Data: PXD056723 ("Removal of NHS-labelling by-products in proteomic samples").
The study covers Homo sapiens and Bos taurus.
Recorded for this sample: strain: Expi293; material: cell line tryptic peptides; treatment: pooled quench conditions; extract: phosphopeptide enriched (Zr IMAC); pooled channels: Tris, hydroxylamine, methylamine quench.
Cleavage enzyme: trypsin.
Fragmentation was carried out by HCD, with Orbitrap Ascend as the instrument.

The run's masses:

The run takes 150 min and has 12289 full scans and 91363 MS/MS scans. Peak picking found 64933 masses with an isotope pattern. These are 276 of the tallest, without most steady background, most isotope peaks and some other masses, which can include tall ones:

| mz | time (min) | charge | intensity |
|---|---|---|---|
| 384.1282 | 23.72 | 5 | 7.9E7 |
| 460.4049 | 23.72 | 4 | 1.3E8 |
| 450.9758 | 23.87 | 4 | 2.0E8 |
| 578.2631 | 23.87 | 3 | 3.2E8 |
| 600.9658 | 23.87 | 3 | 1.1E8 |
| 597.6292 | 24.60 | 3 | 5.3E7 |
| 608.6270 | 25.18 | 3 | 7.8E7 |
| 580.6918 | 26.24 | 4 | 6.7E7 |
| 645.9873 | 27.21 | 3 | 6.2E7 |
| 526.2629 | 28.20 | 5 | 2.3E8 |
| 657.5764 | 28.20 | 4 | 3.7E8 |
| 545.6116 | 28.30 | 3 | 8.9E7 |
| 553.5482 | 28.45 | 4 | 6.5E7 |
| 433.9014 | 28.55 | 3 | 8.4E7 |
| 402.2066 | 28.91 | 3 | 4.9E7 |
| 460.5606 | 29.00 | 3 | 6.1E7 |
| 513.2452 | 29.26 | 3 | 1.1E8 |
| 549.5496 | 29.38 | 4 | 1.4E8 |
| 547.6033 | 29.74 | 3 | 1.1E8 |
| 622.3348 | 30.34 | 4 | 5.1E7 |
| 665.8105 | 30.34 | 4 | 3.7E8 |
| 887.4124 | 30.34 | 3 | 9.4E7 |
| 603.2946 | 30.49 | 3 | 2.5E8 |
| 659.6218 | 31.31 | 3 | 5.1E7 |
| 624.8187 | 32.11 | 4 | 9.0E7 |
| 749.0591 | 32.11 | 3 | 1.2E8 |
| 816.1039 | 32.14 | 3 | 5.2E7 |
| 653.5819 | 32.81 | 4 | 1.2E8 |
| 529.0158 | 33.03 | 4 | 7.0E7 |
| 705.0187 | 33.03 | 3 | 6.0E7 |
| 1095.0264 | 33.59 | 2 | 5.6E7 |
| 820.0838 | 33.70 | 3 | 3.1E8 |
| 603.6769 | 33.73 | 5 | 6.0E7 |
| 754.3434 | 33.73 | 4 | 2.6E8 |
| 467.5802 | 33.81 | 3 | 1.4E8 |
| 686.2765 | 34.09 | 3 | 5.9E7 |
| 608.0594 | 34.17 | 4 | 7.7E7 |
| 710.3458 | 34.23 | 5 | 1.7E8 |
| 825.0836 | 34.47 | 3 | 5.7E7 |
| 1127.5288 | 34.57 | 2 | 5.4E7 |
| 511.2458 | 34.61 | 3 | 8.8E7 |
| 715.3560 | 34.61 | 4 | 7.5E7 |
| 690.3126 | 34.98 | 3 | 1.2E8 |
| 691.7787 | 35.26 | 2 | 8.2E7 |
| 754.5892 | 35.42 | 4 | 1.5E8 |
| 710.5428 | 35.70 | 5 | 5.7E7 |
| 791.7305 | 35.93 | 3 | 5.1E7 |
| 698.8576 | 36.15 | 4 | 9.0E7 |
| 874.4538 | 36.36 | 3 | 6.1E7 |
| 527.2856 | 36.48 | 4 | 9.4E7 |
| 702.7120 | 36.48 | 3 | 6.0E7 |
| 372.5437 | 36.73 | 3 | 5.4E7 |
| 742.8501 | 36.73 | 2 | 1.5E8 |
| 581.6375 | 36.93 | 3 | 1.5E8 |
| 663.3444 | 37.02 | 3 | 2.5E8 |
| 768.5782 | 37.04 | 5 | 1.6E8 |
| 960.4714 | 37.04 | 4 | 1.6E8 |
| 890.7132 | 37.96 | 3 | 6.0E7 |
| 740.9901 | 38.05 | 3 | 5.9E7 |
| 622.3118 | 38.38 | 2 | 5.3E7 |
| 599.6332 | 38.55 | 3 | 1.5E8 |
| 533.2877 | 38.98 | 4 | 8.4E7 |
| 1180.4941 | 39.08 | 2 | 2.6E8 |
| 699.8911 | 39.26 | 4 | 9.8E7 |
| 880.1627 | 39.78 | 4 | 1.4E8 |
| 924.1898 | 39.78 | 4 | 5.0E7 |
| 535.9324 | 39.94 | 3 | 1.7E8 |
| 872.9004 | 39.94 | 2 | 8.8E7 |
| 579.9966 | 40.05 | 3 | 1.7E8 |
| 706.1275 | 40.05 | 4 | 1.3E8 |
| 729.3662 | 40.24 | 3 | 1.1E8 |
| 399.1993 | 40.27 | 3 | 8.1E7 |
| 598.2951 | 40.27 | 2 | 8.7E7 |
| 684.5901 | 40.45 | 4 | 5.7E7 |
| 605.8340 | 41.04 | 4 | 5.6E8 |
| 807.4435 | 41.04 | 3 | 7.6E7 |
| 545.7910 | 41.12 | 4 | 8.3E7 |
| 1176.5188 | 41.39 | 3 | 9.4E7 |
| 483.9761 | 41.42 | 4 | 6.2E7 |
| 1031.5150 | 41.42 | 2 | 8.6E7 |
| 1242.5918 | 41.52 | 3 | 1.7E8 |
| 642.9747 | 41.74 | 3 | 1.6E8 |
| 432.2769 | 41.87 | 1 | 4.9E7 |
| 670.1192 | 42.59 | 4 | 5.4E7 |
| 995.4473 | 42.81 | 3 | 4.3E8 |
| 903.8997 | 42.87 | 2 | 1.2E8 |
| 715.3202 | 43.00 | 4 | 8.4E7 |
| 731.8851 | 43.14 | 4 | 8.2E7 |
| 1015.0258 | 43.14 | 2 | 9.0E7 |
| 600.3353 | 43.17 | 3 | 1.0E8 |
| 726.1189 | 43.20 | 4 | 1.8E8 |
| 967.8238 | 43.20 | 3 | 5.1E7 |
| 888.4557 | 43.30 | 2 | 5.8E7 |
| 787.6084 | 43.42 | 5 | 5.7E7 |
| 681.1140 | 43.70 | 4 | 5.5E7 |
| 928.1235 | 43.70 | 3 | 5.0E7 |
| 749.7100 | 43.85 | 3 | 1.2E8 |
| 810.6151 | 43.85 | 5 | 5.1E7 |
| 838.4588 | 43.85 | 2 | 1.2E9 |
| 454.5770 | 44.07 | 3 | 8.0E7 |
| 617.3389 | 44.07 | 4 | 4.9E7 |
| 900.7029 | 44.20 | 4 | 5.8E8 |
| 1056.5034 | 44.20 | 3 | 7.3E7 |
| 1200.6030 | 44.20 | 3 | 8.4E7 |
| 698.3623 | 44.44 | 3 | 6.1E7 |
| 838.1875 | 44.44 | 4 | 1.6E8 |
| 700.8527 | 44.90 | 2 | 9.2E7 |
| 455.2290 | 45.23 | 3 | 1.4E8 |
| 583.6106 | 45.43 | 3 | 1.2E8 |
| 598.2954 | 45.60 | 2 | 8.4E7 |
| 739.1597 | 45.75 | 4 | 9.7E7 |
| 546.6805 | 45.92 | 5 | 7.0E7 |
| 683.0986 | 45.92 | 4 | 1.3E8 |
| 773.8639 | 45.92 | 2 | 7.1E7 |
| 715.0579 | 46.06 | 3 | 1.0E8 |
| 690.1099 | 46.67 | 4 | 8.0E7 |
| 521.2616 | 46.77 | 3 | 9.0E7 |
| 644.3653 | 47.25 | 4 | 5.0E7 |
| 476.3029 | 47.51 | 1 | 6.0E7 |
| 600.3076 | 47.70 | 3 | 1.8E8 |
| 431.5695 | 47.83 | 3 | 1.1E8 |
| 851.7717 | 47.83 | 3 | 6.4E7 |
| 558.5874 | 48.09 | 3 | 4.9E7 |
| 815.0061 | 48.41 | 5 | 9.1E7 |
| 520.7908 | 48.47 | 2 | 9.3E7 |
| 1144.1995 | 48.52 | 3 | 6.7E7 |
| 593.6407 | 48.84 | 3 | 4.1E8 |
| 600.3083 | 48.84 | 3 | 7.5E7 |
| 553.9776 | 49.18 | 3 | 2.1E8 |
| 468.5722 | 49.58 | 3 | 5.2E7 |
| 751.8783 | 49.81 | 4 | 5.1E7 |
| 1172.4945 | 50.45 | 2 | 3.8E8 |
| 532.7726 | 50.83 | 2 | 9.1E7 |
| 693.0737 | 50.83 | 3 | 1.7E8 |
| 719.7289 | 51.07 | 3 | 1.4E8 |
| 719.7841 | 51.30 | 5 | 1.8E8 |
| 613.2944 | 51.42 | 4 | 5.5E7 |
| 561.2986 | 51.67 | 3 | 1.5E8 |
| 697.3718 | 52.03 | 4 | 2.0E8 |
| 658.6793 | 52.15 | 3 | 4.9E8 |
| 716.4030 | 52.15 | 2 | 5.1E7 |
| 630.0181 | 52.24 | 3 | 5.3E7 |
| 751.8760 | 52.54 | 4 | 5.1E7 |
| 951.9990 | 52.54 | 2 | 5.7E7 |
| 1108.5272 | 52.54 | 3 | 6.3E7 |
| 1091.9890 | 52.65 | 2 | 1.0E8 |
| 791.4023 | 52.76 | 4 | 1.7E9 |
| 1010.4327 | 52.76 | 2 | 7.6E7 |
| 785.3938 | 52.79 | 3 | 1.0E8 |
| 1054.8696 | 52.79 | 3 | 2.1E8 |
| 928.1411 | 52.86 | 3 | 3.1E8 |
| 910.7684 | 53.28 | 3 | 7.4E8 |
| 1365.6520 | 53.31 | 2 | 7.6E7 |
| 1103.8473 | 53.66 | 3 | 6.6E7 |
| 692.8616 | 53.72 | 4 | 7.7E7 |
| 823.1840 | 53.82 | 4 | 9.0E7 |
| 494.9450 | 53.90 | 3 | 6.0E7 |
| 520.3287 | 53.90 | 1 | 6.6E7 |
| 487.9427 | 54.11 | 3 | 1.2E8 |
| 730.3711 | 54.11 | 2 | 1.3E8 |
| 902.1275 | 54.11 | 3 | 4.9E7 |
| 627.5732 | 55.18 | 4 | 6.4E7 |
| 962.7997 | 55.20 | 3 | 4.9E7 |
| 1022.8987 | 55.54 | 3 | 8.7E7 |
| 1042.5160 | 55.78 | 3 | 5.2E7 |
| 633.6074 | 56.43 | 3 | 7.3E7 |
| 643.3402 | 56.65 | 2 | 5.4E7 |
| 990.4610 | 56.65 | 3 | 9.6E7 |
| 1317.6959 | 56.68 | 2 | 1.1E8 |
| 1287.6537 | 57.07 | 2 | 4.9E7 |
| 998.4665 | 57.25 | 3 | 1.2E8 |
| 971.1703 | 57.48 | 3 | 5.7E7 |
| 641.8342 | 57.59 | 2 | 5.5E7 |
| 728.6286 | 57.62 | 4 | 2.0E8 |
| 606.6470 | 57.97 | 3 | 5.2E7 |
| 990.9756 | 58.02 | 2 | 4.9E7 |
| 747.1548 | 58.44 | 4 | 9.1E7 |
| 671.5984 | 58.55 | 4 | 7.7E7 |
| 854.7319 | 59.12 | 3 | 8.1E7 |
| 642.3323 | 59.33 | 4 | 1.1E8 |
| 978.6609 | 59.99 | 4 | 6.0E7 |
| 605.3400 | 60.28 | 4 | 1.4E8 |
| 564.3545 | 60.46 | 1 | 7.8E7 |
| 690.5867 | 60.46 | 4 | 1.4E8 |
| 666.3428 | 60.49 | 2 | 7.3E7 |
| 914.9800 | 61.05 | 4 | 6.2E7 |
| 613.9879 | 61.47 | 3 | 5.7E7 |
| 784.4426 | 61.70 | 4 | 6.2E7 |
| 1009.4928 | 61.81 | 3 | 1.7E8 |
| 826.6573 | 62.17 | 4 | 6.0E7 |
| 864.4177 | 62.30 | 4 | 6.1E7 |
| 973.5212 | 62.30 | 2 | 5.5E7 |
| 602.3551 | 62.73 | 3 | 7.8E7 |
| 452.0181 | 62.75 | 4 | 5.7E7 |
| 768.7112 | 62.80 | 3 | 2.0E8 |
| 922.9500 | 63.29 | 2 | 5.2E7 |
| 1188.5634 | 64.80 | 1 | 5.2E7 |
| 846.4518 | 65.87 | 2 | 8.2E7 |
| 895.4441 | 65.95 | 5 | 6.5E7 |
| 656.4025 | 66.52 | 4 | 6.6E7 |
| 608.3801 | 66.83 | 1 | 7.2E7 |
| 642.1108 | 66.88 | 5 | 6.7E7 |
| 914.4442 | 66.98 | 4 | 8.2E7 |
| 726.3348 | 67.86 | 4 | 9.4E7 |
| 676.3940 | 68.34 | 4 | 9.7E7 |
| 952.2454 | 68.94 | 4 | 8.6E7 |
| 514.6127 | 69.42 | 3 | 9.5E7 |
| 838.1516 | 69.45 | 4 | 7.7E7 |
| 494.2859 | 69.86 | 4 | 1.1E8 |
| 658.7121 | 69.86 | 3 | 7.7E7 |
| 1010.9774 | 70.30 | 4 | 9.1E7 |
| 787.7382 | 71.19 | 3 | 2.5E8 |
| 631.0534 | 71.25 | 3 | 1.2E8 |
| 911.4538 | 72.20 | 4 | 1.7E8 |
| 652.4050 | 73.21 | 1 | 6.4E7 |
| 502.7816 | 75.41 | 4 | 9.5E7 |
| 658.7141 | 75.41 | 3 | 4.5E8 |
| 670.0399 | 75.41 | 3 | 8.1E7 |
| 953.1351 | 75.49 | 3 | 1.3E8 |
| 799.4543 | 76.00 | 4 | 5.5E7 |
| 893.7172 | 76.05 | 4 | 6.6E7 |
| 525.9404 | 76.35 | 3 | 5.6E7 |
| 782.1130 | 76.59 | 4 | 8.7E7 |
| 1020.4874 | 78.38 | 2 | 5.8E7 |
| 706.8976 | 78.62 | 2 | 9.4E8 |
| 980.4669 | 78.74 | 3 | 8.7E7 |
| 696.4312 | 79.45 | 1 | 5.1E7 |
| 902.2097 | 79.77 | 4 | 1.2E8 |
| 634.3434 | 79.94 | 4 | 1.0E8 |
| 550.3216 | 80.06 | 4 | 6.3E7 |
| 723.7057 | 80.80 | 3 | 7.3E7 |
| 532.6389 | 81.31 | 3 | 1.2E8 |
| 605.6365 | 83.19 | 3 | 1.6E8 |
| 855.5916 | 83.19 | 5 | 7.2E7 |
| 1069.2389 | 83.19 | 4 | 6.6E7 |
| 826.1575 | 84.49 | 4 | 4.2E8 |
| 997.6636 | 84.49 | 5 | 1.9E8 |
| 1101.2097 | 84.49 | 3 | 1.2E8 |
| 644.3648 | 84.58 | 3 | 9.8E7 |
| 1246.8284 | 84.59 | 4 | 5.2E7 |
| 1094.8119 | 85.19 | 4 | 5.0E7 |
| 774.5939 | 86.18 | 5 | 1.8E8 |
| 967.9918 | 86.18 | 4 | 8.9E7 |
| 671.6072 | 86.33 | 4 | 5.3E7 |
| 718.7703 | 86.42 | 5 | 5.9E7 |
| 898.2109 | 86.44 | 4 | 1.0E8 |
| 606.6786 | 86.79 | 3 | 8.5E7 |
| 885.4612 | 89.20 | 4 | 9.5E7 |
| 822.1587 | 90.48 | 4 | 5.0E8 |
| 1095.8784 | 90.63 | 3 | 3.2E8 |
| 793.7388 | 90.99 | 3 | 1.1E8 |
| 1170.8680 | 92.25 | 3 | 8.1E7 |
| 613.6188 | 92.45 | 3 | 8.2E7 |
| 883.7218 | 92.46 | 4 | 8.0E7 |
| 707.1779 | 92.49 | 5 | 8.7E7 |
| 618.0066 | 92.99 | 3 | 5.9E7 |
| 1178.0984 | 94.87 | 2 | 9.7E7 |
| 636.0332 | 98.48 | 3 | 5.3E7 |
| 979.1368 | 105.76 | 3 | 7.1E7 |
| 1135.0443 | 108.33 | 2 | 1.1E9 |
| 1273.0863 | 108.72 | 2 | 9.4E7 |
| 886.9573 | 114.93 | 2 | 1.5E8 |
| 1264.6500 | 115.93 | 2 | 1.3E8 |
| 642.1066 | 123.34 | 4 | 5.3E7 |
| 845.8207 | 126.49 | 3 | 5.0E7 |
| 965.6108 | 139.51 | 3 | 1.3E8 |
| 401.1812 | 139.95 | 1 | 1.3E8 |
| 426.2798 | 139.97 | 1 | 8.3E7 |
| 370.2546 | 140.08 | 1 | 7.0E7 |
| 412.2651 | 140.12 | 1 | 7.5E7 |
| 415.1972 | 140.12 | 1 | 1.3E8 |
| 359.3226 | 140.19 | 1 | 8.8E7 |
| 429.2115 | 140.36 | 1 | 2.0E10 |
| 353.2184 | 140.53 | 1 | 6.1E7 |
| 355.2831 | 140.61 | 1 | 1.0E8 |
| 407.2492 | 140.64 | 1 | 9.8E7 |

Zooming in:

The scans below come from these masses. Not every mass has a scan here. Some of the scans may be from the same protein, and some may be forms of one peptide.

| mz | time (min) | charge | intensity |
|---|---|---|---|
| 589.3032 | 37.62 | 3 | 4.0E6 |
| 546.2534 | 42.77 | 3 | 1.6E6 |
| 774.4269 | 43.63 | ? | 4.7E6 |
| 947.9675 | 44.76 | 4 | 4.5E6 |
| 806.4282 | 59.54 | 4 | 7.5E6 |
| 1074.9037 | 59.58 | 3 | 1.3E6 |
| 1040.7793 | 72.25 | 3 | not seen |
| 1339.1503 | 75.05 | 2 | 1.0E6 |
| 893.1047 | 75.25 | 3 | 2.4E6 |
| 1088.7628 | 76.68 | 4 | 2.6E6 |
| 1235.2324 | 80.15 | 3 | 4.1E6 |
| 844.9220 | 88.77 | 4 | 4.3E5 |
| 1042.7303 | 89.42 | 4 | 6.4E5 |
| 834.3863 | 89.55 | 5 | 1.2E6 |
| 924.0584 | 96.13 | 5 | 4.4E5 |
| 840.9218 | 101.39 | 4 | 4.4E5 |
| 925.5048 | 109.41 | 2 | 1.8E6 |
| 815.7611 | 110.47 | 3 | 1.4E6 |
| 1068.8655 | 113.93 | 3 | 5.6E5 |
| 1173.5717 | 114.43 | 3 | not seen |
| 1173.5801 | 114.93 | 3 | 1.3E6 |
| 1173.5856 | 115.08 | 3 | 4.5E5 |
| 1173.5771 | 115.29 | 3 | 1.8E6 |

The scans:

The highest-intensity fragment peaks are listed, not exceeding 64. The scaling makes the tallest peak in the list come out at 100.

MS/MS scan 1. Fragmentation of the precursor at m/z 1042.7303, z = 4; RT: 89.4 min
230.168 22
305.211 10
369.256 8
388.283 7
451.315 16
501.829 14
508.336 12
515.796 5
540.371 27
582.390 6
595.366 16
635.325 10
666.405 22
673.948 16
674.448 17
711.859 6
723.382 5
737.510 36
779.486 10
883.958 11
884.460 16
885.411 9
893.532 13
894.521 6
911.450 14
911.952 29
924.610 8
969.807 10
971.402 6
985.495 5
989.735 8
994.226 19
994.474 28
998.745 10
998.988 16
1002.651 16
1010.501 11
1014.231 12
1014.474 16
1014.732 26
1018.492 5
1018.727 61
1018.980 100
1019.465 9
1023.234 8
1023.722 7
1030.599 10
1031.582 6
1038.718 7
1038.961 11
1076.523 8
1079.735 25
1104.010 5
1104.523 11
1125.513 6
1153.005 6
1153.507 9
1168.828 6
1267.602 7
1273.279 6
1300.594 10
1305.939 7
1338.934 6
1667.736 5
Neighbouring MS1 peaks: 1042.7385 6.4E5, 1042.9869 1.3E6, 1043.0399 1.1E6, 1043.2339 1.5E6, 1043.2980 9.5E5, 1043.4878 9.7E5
Candidate: [TMTpro]-SQDSYPVSPRPFSS[Phospho]PSMS[Phospho]PSHGMNIHNLASGK[TMTpro], very low, 35%; [TMTpro]-SQDSYPVS[Phospho]PRPFSSPSMS[Phospho]PSHGMNIHNLASGK[TMTpro], very low, 25%; [TMTpro]-SQDSYPVSPRPFSS[Phospho]PS[Phospho]MSPSHGMNIHNLASGK[TMTpro], very low, 5%
Peak assignments under the best match: 305.211: cleaved tag, 451.315: y_1, 508.336: y_2, 515.796: y_7^2, 595.366: y_3, 635.325: b_3, 666.405: y_4, 723.382: y_11^2, 779.486: y_5, 883.958: y_14^2, 884.460: y_14^2 13C, 885.411: b_5, 893.532: y_6, 911.450: b_14-H3PO4^2, 911.952: b_14-H3PO4^2 13C

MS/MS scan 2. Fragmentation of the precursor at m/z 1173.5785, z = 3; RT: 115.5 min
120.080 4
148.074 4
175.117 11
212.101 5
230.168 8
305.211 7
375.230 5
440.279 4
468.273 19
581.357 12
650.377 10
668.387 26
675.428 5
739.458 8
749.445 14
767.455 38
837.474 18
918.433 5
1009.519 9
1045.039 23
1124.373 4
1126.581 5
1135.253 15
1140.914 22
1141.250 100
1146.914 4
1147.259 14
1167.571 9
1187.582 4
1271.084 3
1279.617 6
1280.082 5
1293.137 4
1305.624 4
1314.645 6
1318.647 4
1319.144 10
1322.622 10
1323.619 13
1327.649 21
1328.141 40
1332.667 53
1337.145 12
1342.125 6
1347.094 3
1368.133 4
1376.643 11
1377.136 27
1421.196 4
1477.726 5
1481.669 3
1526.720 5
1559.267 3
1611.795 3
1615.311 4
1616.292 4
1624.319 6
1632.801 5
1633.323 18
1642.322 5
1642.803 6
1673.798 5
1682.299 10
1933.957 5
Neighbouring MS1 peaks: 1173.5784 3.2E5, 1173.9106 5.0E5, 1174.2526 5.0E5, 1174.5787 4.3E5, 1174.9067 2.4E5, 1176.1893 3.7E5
Candidate: [TMTpro]-YLSVPPSPNISTSESRS[Phospho]PPEGDTTLFLSR, moderate, 65%; [TMTpro]-YLSVPPS[Phospho]PNISTSESRSPPEGDTTLFLSR, very low, 20%
Peak assignments under the best match: 120.080: imm(F), 175.117: y_1, 212.101: internal PN, 305.211: cleaved tag, 375.230: y_3, 440.279: a_1, 468.273: b_1, 581.357: b_2, 650.377: b_3-H2O, 668.387: b_3, 739.458: a_4, 749.445: b_4-H2O, 767.455: b_4, 837.474: y_7, 1009.519: y_9, 1045.039: b_17-H3PO4^2, 1140.914: prec-H3PO4^3, 1167.571: prec-H2O^3, 1314.645: y_12-H2O, 1327.649: y_25-H3PO4^2, 1328.141: y_25-H3PO4^2 13C, 1332.667: y_12, 1368.133: y_25-NH3^2, 1376.643: y_25^2, 1377.136: y_25^2 13C, 1481.669: y_13-H2O

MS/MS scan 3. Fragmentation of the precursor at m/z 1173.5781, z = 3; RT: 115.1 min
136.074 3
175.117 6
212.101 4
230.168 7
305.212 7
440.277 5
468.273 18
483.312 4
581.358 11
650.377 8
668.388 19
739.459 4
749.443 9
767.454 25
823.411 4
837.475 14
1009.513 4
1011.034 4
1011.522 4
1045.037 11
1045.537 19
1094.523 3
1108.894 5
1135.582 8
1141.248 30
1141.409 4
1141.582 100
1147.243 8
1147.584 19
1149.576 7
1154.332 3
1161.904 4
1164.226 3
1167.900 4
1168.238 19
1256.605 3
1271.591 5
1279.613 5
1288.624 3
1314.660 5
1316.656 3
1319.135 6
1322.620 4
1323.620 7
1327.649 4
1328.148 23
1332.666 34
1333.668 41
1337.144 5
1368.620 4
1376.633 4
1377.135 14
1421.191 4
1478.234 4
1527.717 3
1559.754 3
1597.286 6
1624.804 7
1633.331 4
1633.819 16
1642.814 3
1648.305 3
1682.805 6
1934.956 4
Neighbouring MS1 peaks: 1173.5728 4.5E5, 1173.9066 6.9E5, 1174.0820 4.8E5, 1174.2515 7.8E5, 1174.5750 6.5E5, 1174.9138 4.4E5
Candidate: [TMTpro]-YLSVPPSPNISTSESRS[Phospho]PPEGDTTLFLSR, low, 55%; [TMTpro]-YLSVPPS[Phospho]PNISTSESRSPPEGDTTLFLSR, very low, 25%
Peak assignments under the best match: 136.074: imm(Y), 175.117: y_1, 305.212: cleaved tag, 440.277: a_1, 468.273: b_1, 581.358: b_2, 650.377: b_3-H2O, 668.388: b_3, 739.459: a_4, 749.443: b_4-H2O, 767.454: b_4, 837.475: y_7, 1009.513: y_9, 1045.037: b_17-H3PO4^2, 1045.537: b_17-H3PO4^2 13C, 1167.900: prec-NH3^3, 1314.660: y_12-H2O, 1327.649: y_25-H3PO4^2, 1332.666: y_12, 1333.668: y_12 13C, 1376.633: y_25^2

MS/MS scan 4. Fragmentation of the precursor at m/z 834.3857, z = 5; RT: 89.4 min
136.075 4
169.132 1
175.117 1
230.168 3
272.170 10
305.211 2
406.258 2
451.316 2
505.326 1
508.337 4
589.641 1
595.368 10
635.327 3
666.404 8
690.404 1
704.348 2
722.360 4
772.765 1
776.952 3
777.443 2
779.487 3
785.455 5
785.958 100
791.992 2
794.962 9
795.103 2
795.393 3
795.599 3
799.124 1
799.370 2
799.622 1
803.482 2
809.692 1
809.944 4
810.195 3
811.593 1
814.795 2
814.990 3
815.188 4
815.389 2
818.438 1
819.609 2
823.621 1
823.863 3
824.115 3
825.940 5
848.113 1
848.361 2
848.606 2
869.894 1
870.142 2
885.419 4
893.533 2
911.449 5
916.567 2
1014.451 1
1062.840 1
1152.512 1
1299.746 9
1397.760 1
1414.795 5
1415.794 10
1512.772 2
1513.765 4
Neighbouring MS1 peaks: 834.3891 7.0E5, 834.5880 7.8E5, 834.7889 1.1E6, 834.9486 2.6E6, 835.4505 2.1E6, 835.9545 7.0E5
Candidate: [TMTpro]-SQDSYPVS[Phospho]PRPFSSPSMS[Phospho]PSHGMNIHNLASGK[TMTpro], very low, 35%; [TMTpro]-SQDSYPVSPRPFSS[Phospho]PSMS[Phospho]PSHGMNIHNLASGK[TMTpro], very low, 25%; [TMTpro]-SQDSYPVS[Phospho]PRPFSSPS[Phospho]MSPSHGMNIHNLASGK[TMTpro], very low, 5%; [TMTpro]-SQDSYPVSPRPFSS[Phospho]PS[Phospho]MSPSHGMNIHNLASGK[TMTpro], very low, 5%
Peak assignments under the best match: 136.075: imm(Y), 305.211: cleaved tag, 451.316: y_1, 508.337: y_2, 589.641: y_14^3, 595.368: y_3, 635.327: b_3, 666.404: y_4, 704.348: b_4-H2O, 722.360: b_4, 779.487: y_5, 814.795: prec-H3PO4^5, 814.990: prec-H3PO4^5 13C, 815.188: prec-H3PO4^5 13C2, 815.389: prec-H3PO4^5 13C3, 885.419: b_5, 893.533: y_6, 911.449: b_14-H3PO4^2, 1152.512: b_18-H3PO4^2

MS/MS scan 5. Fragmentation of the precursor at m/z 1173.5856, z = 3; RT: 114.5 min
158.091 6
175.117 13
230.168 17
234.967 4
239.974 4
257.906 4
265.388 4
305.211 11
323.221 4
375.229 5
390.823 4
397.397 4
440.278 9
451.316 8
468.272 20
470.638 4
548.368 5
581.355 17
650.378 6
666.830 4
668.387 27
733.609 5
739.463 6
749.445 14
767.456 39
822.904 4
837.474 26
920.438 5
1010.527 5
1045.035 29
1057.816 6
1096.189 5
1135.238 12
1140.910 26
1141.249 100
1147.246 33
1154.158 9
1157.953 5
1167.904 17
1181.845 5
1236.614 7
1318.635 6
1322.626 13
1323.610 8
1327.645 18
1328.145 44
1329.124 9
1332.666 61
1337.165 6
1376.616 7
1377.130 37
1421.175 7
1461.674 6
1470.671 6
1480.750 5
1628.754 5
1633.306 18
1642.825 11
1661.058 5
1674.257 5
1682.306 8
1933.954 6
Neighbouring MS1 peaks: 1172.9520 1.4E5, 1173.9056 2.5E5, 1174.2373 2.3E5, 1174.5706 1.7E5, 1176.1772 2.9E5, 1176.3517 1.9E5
Candidate: [TMTpro]-YLSVPPSPNISTSESRS[Phospho]PPEGDTTLFLSR, high, 85%
Peak assignments: 158.091: y_1-NH3, 175.117: y_1, 305.211: cleaved tag, 375.229: y_3, 440.278: a_1, 468.272: b_1, 581.355: b_2, 650.378: b_3-H2O, 666.830: y_12^2, 668.387: b_3, 739.463: a_4, 749.445: b_4-H2O, 767.456: b_4, 837.474: y_7, 1010.527: b_16^2, 1045.035: b_17-H3PO4^2, 1140.910: prec-H3PO4^3, 1141.249: prec-H3PO4^3 13C, 1167.904: prec-NH3^3, 1327.645: y_25-H3PO4^2, 1328.145: y_25-H3PO4^2 13C, 1332.666: y_12

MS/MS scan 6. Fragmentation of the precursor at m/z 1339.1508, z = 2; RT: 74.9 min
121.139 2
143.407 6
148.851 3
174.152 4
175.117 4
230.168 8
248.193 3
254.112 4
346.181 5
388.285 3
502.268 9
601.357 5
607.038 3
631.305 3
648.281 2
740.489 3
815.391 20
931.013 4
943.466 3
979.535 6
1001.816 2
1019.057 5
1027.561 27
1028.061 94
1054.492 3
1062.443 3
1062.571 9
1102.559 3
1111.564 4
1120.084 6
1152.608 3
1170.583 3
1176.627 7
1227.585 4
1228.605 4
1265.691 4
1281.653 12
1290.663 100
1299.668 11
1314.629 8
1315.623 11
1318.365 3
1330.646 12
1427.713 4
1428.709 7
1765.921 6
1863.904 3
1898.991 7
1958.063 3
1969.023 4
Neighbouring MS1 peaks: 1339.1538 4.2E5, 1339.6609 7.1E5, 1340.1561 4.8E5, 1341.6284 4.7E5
Candidate: [Acetyl]-ADLDS[Phospho]PPK[TMTpro]LSGVQQPSEGVGGGR, very high, 99%
Peak assignments: 175.117: y_1, 346.181: y_4, 502.268: y_6, 631.305: y_7, 740.489: internal PPK[TMTpro]L, 815.391: y_9, 943.466: y_10, 1019.057: y_18-NH3^2, 1027.561: y_18^2, 1054.492: y_11-NH3, 1102.559: y_19-NH3^2, 1152.608: b_8-H3PO4, 1170.583: y_12, 1227.585: y_13, 1265.691: b_9-H3PO4, 1314.629: y_14, 1315.623: y_14 13C, 1330.646: prec-NH3^2, 1427.713: y_15

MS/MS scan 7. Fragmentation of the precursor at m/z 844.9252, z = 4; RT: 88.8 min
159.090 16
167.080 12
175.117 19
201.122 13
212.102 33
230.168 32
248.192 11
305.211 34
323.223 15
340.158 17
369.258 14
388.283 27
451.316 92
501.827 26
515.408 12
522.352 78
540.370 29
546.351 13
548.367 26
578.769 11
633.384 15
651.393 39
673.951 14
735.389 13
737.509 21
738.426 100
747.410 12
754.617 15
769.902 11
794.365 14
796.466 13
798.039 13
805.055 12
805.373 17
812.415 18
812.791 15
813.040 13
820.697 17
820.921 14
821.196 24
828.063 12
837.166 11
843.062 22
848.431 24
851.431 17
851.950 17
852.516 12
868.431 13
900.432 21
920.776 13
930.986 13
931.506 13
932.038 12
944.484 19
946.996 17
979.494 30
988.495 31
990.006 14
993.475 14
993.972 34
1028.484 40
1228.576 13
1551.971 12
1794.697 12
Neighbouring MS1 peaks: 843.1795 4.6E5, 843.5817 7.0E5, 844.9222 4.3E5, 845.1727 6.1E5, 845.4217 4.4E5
Candidate: [TMTpro]-RS[Phospho]QERDNLGM[Oxidation]LVWSPNQNLSEAK[TMTpro], high, 90%
Peak assignments: 159.090: imm(W), 305.211: cleaved tag, 340.158: internal PNQ, 451.316: y_1, 522.352: y_2, 578.769: b_6^2, 633.384: y_3-H2O, 651.393: y_3, 738.426: y_4, 794.365: b_10^2, 900.432: b_12^2, 944.484: b_13-H3PO4^2, 993.475: b_13^2, 1028.484: b_14-NH3^2

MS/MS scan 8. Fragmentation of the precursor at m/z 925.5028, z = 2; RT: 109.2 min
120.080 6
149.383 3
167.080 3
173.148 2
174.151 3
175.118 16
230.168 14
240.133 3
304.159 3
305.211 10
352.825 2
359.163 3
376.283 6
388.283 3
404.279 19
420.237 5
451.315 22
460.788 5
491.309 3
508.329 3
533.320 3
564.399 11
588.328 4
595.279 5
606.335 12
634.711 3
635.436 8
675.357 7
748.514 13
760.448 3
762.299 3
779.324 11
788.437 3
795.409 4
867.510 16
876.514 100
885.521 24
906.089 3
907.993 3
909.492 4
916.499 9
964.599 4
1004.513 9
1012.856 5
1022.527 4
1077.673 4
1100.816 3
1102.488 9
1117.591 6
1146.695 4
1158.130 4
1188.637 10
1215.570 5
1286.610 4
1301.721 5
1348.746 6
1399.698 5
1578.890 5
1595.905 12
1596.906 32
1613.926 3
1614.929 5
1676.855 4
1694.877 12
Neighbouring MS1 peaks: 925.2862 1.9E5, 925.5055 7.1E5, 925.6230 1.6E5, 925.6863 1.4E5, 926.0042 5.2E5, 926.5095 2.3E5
Candidate: [TMTpro]-VSDS[Phospho]LTDLALK[TMTpro], very high, 99%
Peak assignments: 305.211: cleaved tag, 376.283: a_1, 404.279: b_1, 451.315: y_1, 491.309: b_2, 564.399: y_2, 588.328: b_3-H2O, 606.335: b_3, 635.436: y_3, 675.357: b_4-H3PO4, 748.514: y_4, 788.437: b_5-H3PO4, 876.514: prec-H3PO4^2, 916.499: prec-H2O^2, 964.599: y_6, 1004.513: b_7-H3PO4, 1077.673: y_7, 1102.488: b_7, 1117.591: b_8-H3PO4, 1146.695: y_8-H3PO4, 1188.637: b_9-H3PO4, 1215.570: b_8, 1286.610: b_9, 1301.721: b_10-H3PO4, 1348.746: y_10-H3PO4, 1399.698: b_10

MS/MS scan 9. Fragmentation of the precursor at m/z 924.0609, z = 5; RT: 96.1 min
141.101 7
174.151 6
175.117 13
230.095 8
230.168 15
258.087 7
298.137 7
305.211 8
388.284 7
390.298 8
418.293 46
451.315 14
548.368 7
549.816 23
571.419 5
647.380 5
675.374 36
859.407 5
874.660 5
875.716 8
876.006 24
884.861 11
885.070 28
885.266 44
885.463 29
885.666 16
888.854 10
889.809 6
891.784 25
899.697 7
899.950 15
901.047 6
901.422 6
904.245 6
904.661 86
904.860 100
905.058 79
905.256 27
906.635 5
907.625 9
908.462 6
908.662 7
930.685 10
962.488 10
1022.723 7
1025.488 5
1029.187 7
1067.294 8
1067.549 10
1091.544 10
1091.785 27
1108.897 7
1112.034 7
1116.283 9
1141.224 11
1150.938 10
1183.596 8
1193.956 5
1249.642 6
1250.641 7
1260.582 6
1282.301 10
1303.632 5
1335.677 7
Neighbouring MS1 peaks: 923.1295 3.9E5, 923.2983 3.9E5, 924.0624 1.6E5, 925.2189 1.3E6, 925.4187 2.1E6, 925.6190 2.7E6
Candidate: no peptide assigned

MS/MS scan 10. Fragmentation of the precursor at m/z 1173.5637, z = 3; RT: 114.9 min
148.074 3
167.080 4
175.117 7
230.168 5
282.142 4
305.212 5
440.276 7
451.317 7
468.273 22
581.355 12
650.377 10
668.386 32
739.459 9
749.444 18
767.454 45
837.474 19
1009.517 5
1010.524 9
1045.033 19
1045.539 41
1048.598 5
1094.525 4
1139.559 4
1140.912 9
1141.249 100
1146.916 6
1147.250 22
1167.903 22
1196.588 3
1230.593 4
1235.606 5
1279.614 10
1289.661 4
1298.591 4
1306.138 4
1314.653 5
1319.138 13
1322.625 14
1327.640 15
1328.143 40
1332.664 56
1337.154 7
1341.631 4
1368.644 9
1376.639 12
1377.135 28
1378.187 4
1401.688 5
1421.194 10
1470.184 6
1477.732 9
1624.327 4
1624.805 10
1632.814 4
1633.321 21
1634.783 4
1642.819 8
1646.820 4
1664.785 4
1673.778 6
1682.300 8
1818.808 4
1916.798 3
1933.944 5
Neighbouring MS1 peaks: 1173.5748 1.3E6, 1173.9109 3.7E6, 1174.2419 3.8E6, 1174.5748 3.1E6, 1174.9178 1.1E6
Same precursor as scan 5 and at about the same time. Recurring here: that scan's b_1, b_2, b_3, b_4, b_16^2, y_1, y_7 and y_12.
Candidate: [TMTpro]-YLSVPPSPNISTSESRS[Phospho]PPEGDTTLFLSR, high, 90%
Peak assignments: 175.117: y_1, 282.142: internal PPS, 305.212: cleaved tag, 440.276: a_1, 468.273: b_1, 581.355: b_2, 650.377: b_3-H2O, 668.386: b_3, 739.459: a_4, 749.444: b_4-H2O, 767.454: b_4, 837.474: y_7, 1009.517: y_9, 1010.524: b_16^2, 1045.033: b_17-H3PO4^2, 1045.539: b_17-H3PO4^2 13C, 1048.598: b_7, 1140.912: prec-H3PO4^3, 1167.903: prec-NH3^3, 1230.593: y_23-H3PO4^2, 1235.606: y_11, 1314.653: y_12-H2O, 1327.640: y_25-H3PO4^2, 1328.143: y_25-H3PO4^2 13C, 1332.664: y_12, 1341.631: b_22^2, 1376.639: y_25^2, 1377.135: y_25^2 13C, 1401.688: y_13-H3PO4

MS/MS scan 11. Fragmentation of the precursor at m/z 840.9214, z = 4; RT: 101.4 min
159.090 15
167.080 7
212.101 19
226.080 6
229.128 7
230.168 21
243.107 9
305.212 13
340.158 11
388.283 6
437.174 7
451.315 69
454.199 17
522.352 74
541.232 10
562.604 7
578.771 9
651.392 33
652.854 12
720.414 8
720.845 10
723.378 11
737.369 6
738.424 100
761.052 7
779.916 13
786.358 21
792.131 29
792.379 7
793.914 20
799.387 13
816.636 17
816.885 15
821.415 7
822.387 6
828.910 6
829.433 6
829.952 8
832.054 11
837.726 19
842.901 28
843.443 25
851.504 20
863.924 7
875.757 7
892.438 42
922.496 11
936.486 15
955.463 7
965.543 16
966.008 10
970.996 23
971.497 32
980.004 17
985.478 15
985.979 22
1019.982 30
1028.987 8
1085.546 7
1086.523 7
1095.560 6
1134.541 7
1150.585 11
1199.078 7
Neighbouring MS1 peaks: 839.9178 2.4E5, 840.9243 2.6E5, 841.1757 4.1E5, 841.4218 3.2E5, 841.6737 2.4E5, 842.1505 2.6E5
Relative to scan 7, the neutral mass is about 16.02 Da lighter. Shared peaks include scan 7's b_6^2, y_1, y_2, y_3 and y_4. Moved by the same mass, divided by the ion's charge: scan 7's b_10^2 to 786.358, b_12^2 to 892.438, b_13^2 to 985.478.
Candidate: [TMTpro]-RS[Phospho]QERDNLGMLVWSPNQNLSEAK[TMTpro], very high, 99%
Peak assignments: 159.090: imm(W), 212.101: internal PN, 243.107: internal NQ, 305.212: cleaved tag, 340.158: internal PNQ, 451.315: y_1, 454.199: internal PNQN, 522.352: y_2, 578.771: b_6^2, 651.392: y_3, 652.854: y_9^2, 720.414: y_4-H2O, 720.845: b_9^2, 737.369: b_10-H3PO4^2, 738.424: y_4, 786.358: b_10^2, 793.914: b_11-H3PO4^2, 799.387: b_17^3, 842.901: b_11^2, 843.443: b_12-H3PO4^2, 851.504: y_5, 892.438: b_12^2, 936.486: b_13-H3PO4^2, 965.543: y_6, 980.004: b_14-H3PO4^2, 985.478: b_13^2, 985.979: b_13^2 13C, 1019.982: b_14-H2O^2, 1028.987: b_14^2, 1085.546: b_16-H3PO4^2, 1134.541: b_16^2

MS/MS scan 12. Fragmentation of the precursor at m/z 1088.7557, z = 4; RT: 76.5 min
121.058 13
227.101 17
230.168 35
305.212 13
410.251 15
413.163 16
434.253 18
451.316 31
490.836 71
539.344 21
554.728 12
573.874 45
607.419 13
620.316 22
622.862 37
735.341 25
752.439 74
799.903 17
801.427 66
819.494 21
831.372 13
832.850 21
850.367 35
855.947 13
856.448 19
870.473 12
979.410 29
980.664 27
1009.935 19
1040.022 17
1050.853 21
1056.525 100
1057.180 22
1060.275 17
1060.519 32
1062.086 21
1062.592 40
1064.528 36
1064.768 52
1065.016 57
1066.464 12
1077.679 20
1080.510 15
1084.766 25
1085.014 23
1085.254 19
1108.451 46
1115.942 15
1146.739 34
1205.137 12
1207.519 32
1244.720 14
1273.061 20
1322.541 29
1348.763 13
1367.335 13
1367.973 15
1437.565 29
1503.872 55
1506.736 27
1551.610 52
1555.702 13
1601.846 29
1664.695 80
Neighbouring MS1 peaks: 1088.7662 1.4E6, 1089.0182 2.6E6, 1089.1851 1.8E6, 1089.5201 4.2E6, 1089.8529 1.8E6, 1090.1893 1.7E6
Candidate: [TMTpro]-EREES[Phospho]EDELEEANGNNPIDIEVDQNK[TMTpro]ESK[TMTpro], low, 55%
Peak assignments: 305.212: cleaved tag, 434.253: b_1, 451.316: y_1, 831.372: b_11-H3PO4^2, 1062.086: y_13^2, 1062.592: y_13^2 13C, 1066.464: b_16-H3PO4^2

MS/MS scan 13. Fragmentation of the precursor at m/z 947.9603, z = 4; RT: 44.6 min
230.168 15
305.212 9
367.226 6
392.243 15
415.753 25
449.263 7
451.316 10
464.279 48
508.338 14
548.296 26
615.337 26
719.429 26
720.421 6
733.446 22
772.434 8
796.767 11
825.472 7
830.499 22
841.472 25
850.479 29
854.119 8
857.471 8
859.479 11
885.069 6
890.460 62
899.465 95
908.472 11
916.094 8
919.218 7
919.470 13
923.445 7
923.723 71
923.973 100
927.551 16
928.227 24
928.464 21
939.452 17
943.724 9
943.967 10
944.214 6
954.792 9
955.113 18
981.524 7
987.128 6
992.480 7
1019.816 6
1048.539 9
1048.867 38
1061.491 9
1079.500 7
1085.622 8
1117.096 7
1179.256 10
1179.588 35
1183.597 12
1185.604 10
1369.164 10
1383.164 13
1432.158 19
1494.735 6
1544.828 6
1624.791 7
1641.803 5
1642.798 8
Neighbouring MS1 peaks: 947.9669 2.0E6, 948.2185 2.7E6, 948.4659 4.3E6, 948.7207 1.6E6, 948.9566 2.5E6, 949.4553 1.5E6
Candidate: [TMTpro]-SSS[Phospho]PAGETEGDREPQARPGEGTAPLPPPGQK[TMTpro], low, 45%; [TMTpro]-SS[Phospho]SPAGETEGDREPQARPGEGTAPLPPPGQK[TMTpro], very low, 10%
Peak assignments under the best match: 305.212: cleaved tag, 367.226: y_4^2, 392.243: b_1, 415.753: y_5^2, 451.316: y_1, 464.279: y_6^2, 548.296: b_3-H3PO4, 733.446: y_4, 830.499: y_5, 927.551: y_6, 987.128: b_26^3, 1048.539: y_28^3

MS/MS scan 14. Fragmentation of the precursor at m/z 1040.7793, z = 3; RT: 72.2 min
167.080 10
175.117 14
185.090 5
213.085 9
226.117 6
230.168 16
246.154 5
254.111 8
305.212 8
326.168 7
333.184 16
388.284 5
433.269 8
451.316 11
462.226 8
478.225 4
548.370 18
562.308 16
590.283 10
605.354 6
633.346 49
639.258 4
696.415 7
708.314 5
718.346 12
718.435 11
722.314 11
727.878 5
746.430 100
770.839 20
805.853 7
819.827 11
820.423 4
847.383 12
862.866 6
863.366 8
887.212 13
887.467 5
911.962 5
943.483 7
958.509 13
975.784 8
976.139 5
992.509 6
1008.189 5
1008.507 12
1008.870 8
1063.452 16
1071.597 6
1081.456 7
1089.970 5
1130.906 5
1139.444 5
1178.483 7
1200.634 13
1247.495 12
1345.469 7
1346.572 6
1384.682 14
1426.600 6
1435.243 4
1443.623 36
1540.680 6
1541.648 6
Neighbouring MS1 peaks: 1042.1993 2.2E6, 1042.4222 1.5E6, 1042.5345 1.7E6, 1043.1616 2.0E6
Candidate: [TMTpro]-QEAIPDLEDS[Phospho]PPVS[Phospho]DSEEQQESAR, very high, 99%
Peak assignments: 175.117: y_1, 185.090: internal PD-CO, 213.085: internal PD, 246.154: y_2, 305.212: cleaved tag, 326.168: internal IPD, 333.184: y_3, 433.269: b_1, 462.226: y_4, 562.308: b_2, 590.283: y_5, 605.354: a_3, 633.346: b_3, 718.346: y_6, 718.435: a_4, 722.314: y_13-H3PO4^2, 746.430: b_4, 770.839: y_14-H3PO4^2, 819.827: y_14^2, 847.383: y_7, 958.509: b_6, 1063.452: y_9, 1071.597: b_7, 1130.906: y_19-NH3^2, 1178.483: y_10, 1200.634: b_8, 1247.495: y_11-H3PO4, 1345.469: y_11, 1346.572: y_12-H3PO4, 1384.682: b_10-H3PO4, 1443.623: y_13-H3PO4, 1540.680: y_14-H3PO4

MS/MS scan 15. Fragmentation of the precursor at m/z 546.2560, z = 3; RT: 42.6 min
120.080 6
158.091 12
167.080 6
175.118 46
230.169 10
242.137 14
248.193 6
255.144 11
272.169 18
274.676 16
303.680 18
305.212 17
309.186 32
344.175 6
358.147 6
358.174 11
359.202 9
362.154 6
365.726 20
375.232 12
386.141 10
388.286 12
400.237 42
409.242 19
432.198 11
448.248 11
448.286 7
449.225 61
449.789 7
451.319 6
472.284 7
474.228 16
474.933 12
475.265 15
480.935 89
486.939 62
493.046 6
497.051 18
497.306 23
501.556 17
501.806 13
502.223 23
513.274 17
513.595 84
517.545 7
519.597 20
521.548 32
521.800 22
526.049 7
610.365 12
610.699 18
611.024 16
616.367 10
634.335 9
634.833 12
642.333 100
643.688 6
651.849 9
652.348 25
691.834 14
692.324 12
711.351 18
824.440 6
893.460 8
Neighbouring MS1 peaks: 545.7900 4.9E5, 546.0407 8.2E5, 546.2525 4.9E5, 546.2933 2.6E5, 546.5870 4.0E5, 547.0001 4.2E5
Candidate: [TMTpro]-SRS[Phospho]LS[Phospho]PIC[Carbamidomethyl]PR, high, 90%; [TMTpro]-S[Phospho]RSLS[Phospho]PIC[Carbamidomethyl]PR, very low, 10%
Peak assignments under the best match: 158.091: y_1-NH3, 175.118: y_1, 255.144: y_2-NH3, 272.169: y_2, 274.676: b_2^2, 305.212: cleaved tag, 309.186: b_3-H3PO4^2, 358.174: b_3^2, 365.726: b_4-H3PO4^2, 432.198: y_3, 449.225: b_5-H3PO4^2, 513.595: prec-H3PO4^3, 642.333: y_5, 711.351: y_6-H3PO4, 824.440: y_7-H3PO4

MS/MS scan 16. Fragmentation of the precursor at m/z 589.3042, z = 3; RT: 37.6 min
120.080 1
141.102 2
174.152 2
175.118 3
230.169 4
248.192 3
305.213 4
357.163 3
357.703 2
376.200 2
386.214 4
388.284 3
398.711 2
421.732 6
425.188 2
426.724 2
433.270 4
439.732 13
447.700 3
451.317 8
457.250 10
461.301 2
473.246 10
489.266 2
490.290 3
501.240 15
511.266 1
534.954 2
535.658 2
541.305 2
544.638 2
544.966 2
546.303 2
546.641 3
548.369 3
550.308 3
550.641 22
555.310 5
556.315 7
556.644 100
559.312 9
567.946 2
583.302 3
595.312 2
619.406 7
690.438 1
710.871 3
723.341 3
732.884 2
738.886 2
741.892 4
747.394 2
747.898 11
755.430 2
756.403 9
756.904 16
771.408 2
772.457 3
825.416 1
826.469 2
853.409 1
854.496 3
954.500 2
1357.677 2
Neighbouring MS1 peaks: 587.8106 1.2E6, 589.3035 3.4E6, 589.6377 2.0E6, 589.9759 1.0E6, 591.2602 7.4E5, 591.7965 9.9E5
Candidate: [TMTpro]-DYHT[Phospho]VFAPK[TMTpro], moderate, 75%; [TMTpro]-DY[Phospho]HTVFAPK[TMTpro], very low, 20%
Peak assignments under the best match: 120.080: imm(F), 305.213: cleaved tag, 433.270: y_5^2, 451.317: y_1, 548.369: y_2, 555.310: a_2, 556.644: prec-H3PO4^3, 583.302: b_2, 619.406: y_3

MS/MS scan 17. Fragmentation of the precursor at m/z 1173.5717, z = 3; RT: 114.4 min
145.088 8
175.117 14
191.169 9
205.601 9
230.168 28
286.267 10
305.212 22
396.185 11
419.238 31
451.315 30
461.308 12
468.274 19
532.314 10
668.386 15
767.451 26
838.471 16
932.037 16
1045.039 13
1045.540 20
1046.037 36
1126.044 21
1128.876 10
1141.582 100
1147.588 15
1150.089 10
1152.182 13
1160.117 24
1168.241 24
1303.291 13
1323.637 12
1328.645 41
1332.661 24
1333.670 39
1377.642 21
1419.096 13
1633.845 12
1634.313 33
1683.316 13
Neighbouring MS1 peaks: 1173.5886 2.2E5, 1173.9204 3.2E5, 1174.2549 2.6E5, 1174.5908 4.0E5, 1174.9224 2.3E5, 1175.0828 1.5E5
Candidate: [TMTpro]-YLSVPPSPNISTSESRS[Phospho]PPEGDTTLFLSR, very low, 35%; [TMTpro]-YLSVPPS[Phospho]PNISTSESRSPPEGDTTLFLSR, very low, 15%
Peak assignments under the best match: 175.117: y_1, 305.212: cleaved tag, 419.238: y_7^2, 468.274: b_1, 668.386: b_3, 767.451: b_4, 1045.039: b_17-H3PO4^2, 1045.540: b_17-H3PO4^2 13C, 1046.037: b_17-H3PO4^2 13C2, 1332.661: y_12, 1333.670: y_12 13C

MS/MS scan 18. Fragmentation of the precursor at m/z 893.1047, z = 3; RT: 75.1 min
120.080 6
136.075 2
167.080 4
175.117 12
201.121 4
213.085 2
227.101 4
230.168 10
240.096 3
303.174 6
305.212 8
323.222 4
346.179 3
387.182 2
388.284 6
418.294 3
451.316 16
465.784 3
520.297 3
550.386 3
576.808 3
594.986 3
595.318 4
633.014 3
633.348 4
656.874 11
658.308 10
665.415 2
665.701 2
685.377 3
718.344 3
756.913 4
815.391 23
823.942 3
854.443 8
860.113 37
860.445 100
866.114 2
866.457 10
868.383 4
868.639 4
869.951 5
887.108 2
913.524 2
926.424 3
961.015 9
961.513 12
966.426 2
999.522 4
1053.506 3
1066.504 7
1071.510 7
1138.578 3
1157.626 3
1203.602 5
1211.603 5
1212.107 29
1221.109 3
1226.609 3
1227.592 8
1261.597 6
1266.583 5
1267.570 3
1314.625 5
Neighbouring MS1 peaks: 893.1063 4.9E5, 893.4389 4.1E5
The same neutral mass as scan 6, at another charge and at about the same time. The peaks in common include that scan's y_1, y_4, y_9, y_13 and y_14.
Candidate: [Acetyl]-ADLDS[Phospho]PPK[TMTpro]LSGVQQPSEGVGGGR, high, 90%
Peak assignments: 175.117: y_1, 305.212: cleaved tag, 346.179: y_4, 576.808: b_8-H3PO4^2, 633.348: b_9-H3PO4^2, 718.344: y_8, 815.391: y_9, 860.445: prec-H3PO4^3, 926.424: y_10-NH3, 1053.506: y_11-H2O, 1071.510: y_11, 1227.592: y_13, 1314.625: y_14

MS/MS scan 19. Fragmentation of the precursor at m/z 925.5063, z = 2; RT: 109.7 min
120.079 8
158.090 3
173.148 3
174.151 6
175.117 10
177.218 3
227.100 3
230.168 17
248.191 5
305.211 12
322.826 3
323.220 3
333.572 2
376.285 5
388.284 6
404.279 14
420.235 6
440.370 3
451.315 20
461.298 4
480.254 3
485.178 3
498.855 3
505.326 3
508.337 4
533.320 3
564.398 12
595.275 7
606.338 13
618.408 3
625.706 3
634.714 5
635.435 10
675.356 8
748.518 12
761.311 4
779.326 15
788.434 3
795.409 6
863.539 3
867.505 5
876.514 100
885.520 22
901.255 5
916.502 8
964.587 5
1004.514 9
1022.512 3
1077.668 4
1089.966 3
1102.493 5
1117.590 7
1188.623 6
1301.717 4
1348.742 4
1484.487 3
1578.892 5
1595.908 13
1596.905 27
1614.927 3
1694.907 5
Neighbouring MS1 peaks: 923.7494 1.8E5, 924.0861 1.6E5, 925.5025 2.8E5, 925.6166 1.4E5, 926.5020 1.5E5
The same precursor as scan 8 and at about the same time. The peaks in common include that scan's b_3, b_7, y_1, y_2, y_3, y_4, y_6 and y_7.
Candidate: [TMTpro]-VSDS[Phospho]LTDLALK[TMTpro], very high, 99%
Peak assignments: 305.211: cleaved tag, 376.285: a_1, 404.279: b_1, 451.315: y_1, 564.398: y_2, 606.338: b_3, 618.408: y_3-NH3, 635.435: y_3, 675.356: b_4-H3PO4, 748.518: y_4, 788.434: b_5-H3PO4, 863.539: y_5, 876.514: prec-H3PO4^2, 916.502: prec-H2O^2, 964.587: y_6, 1004.514: b_7-H3PO4, 1077.668: y_7, 1102.493: b_7, 1117.590: b_8-H3PO4, 1188.623: b_9-H3PO4, 1301.717: b_10-H3PO4, 1348.742: y_10-H3PO4

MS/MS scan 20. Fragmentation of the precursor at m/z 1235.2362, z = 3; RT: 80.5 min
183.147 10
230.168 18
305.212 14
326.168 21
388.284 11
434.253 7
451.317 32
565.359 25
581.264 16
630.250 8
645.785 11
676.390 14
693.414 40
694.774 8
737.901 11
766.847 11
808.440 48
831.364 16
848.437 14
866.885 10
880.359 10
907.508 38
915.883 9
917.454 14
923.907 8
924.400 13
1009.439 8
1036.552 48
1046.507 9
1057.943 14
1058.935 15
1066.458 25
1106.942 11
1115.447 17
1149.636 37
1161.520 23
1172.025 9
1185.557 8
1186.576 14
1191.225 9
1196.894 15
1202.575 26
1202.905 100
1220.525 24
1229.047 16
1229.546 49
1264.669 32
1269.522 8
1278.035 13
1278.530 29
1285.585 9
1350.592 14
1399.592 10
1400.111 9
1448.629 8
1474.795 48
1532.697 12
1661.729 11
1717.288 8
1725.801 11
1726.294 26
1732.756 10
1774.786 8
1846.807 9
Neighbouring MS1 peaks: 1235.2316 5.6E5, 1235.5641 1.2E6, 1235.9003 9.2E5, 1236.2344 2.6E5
Candidate: [TMTpro]-EREES[Phospho]EDELEEANGNNPIDIEVDQNK[TMTpro], very high, 99%
Peak assignments: 305.212: cleaved tag, 326.168: internal PID, 434.253: b_1, 451.317: y_1, 565.359: y_2, 581.264: b_7-H3PO4^2, 630.250: b_7^2, 645.785: b_8-H3PO4^2, 676.390: y_3-NH3, 693.414: y_3, 694.774: b_8^2, 737.901: y_10^2, 766.847: b_10-H3PO4^2, 808.440: y_4, 831.364: b_11-H3PO4^2, 848.437: b_4, 866.885: b_12-H3PO4^2, 880.359: b_11^2, 907.508: y_5, 915.883: b_12^2, 917.454: b_5-H3PO4, 923.907: b_13-H3PO4^2, 1009.439: b_15-H3PO4^2, 1036.552: y_6, 1046.507: b_6-H3PO4, 1066.458: b_16-H3PO4^2, 1106.942: b_16-NH3^2, 1115.447: b_16^2, 1149.636: y_7, 1161.520: b_7-H3PO4, 1202.575: prec-H3PO4^3, 1202.905: prec-H3PO4^3 13C, 1220.525: b_18^2, 1229.047: b_19-H3PO4^2, 1229.546: prec-NH3^3, 1264.669: y_8, 1269.522: b_19-NH3^2, 1278.035: b_19^2, 1278.530: b_19^2 13C, 1285.585: b_20-H3PO4^2, 1448.629: b_22^2, 1474.795: y_10, 1532.697: b_10-H3PO4, 1661.729: b_11-H3PO4, 1732.756: b_12-H3PO4, 1846.807: b_13-H3PO4

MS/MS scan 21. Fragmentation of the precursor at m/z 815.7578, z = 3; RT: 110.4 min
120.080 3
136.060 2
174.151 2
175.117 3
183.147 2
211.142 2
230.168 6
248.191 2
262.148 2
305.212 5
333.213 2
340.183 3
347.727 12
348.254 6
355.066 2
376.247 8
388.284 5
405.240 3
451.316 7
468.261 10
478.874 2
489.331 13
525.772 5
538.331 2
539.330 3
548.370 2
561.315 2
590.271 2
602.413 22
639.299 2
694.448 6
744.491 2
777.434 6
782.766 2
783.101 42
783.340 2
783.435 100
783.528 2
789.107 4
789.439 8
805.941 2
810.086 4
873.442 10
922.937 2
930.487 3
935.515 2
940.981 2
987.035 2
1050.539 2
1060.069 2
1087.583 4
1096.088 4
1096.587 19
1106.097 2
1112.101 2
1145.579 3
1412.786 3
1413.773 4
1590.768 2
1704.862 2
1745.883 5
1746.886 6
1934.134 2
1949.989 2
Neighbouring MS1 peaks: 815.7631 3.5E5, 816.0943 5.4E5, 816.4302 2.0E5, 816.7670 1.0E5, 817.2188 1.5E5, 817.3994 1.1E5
Candidate: [TMTpro]-ALLPLELQDDGS[Phospho]DSRK[TMTpro], very high, 99%
Peak assignments: 305.212: cleaved tag, 340.183: internal PLE, 347.727: y_3^2, 348.254: a_1, 376.247: b_1, 405.240: y_4^2, 451.316: y_1, 468.261: y_6-H3PO4^2, 489.331: b_2, 525.772: y_7-H3PO4^2, 602.413: b_3, 694.448: y_3, 783.101: prec-H3PO4^3, 783.435: prec-H3PO4^3 13C, 810.086: prec-NH3^3, 873.442: y_13-H3PO4^2, 935.515: y_6-H3PO4, 1050.539: y_7-H3PO4, 1412.786: b_10, 1745.883: y_13-H3PO4, 1746.886: y_13-H3PO4 13C

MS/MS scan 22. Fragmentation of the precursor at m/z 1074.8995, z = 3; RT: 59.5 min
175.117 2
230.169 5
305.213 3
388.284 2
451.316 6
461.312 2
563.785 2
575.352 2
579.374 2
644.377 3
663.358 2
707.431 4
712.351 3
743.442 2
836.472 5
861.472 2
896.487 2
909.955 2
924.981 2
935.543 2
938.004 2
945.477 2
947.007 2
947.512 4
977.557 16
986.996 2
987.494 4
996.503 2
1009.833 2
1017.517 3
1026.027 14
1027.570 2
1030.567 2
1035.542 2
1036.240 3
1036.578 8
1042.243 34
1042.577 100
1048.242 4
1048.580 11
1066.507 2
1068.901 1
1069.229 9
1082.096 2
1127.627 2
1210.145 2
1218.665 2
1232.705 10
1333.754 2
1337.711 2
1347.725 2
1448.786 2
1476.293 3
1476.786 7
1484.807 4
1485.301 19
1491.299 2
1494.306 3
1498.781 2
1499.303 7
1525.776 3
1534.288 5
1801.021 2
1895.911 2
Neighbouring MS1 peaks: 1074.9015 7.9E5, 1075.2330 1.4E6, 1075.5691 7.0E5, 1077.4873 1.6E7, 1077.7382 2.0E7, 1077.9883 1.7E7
Candidate: [TMTpro]-RNS[Phospho]VERPAEPVAGAATPSLVEQQK[TMTpro], very high, 99%
Peak assignments: 305.213: cleaved tag, 451.316: y_1, 461.312: b_1, 563.785: b_6^2, 575.352: b_2, 579.374: y_2, 644.377: b_3-H3PO4, 663.358: b_9-H3PO4^2, 707.431: y_3, 712.351: b_9^2, 743.442: b_4-H3PO4, 836.472: y_4, 896.487: b_15-H3PO4^2, 909.955: b_14^2, 935.543: y_5, 945.477: b_15^2, 947.007: b_16-H3PO4^2, 947.512: b_16-H3PO4^2 13C, 986.996: b_16-H2O^2, 987.494: b_16-NH3^2, 1042.243: prec-H3PO4^3, 1042.577: prec-H3PO4^3 13C, 1068.901: prec-H2O^3, 1069.229: prec-NH3^3, 1232.705: y_8, 1333.754: y_9, 1337.711: b_23-H3PO4^2

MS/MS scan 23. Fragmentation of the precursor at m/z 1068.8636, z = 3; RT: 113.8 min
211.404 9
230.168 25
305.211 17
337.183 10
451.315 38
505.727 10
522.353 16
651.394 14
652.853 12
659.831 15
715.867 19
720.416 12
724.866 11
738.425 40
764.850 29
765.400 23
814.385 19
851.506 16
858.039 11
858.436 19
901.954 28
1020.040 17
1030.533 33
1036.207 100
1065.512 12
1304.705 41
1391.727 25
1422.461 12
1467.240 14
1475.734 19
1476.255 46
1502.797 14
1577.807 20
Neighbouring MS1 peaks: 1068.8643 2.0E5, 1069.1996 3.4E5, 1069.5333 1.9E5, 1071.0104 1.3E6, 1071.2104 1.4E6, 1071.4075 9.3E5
Against scan 11, this peptide measures about 156.09 Da lighter. The peaks in common include that scan's y_1, y_2, y_3, y_4, y_5 and y_9^2. Shifted by that mass, divided by the ion's charge: scan 11's b_11^2 to 764.850 (b_10^2 here), b_12^2 to 814.385 (b_11^2 here).
Candidate: [TMTpro]-S[Phospho]QERDNLGMLVWSPNQNLSEAK[TMTpro], high, 90%
Peak assignments: 305.211: cleaved tag, 451.315: y_1, 522.353: y_2, 651.394: y_3, 652.853: y_9^2, 715.867: b_10-H3PO4^2, 720.416: y_4-H2O, 738.425: y_4, 764.850: b_10^2, 765.400: b_11-H3PO4^2, 814.385: b_11^2, 851.506: y_5, 858.436: b_12-H3PO4^2, 901.954: b_13-H3PO4^2, 1036.207: prec-H3PO4^3, 1304.705: y_9, 1391.727: y_10, 1577.807: y_11

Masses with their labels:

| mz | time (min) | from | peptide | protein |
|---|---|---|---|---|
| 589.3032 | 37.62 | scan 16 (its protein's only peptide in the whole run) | [TMTpro]-DYHT[Phospho]VFAPK[TMTpro] (site uncertain) | WTIP (rests on one peptide) |
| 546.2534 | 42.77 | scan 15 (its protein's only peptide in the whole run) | [TMTpro]-SRS[Phospho]LS[Phospho]PIC[Carbamidomethyl]PR (site uncertain) | SPATA18 (rests on one peptide) |
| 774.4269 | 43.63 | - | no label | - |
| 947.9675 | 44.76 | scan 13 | [TMTpro]-SSS[Phospho]PAGETEGDREPQARPGEGTAPLPPPGQK[TMTpro] (only a guess) | DIDO1, if the peptide is right |
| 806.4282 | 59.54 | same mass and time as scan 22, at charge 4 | [TMTpro]-RNS[Phospho]VERPAEPVAGAATPSLVEQQK[TMTpro] | DIDO1 |
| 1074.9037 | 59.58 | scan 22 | [TMTpro]-RNS[Phospho]VERPAEPVAGAATPSLVEQQK[TMTpro] | DIDO1 |
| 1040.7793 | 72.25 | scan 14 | [TMTpro]-QEAIPDLEDS[Phospho]PPVS[Phospho]DSEEQQESAR | DIDO1 |
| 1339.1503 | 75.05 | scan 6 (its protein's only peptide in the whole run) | [Acetyl]-ADLDS[Phospho]PPK[TMTpro]LSGVQQPSEGVGGGR | COG4 (rests on one peptide) |
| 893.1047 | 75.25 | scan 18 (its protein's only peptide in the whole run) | [Acetyl]-ADLDS[Phospho]PPK[TMTpro]LSGVQQPSEGVGGGR | COG4 (rests on one peptide) |
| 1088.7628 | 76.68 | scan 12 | [TMTpro]-EREES[Phospho]EDELEEANGNNPIDIEVDQNK[TMTpro]ESK[TMTpro] (uncertain) | RCOR1, if the peptide is right |
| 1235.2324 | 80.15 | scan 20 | [TMTpro]-EREES[Phospho]EDELEEANGNNPIDIEVDQNK[TMTpro] | RCOR1 |
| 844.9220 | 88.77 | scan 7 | [TMTpro]-RS[Phospho]QERDNLGM[Oxidation]LVWSPNQNLSEAK[TMTpro] | RCOR1 |
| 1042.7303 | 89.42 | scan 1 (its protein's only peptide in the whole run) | [TMTpro]-SQDSYPVSPRPFSS[Phospho]PSMS[Phospho]PSHGMNIHNLASGK[TMTpro] (only a guess) | RANBP9, if the peptide is right (rests on one peptide) |
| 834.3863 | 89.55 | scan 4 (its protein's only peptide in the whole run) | [TMTpro]-SQDSYPVS[Phospho]PRPFSSPSMS[Phospho]PSHGMNIHNLASGK[TMTpro] (only a guess) | RANBP9, if the peptide is right (rests on one peptide) |
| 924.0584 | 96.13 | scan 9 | no label | - |
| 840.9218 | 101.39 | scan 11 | [TMTpro]-RS[Phospho]QERDNLGMLVWSPNQNLSEAK[TMTpro] | RCOR1 |
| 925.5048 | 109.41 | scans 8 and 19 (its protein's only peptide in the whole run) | [TMTpro]-VSDS[Phospho]LTDLALK[TMTpro] | ASCC3 (rests on one peptide) |
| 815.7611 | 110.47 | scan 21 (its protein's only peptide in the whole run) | [TMTpro]-ALLPLELQDDGS[Phospho]DSRK[TMTpro] | VPS72 (rests on one peptide) |
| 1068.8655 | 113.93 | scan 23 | [TMTpro]-S[Phospho]QERDNLGMLVWSPNQNLSEAK[TMTpro] | RCOR1 |
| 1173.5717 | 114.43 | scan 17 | [TMTpro]-YLSVPPSPNISTSESRS[Phospho]PPEGDTTLFLSR (only a guess) | DIDO1, if the peptide is right |
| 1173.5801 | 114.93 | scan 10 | [TMTpro]-YLSVPPSPNISTSESRS[Phospho]PPEGDTTLFLSR | DIDO1 |
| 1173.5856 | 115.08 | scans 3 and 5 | [TMTpro]-YLSVPPSPNISTSESRS[Phospho]PPEGDTTLFLSR | DIDO1 |
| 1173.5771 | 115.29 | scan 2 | [TMTpro]-YLSVPPSPNISTSESRS[Phospho]PPEGDTTLFLSR (site uncertain) | DIDO1 |

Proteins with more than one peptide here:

- Scans 2, 5, 10, 14 and 22: 3 peptides of Death-inducer obliterator 1 (DIDO1, Q9BTC0). These scans cover residues 796-819, 1024-1052 and 1454-1477 of its 2240 residues. Scans 3, 13 and 17 may belong here too.
- Scans 7, 11, 20 and 23: 3 peptides of REST corepressor 1 (RCOR1, Q9UKL0). These scans cover residues 126-148 and 256-281 of its 485 residues. Scan 12 may belong here too.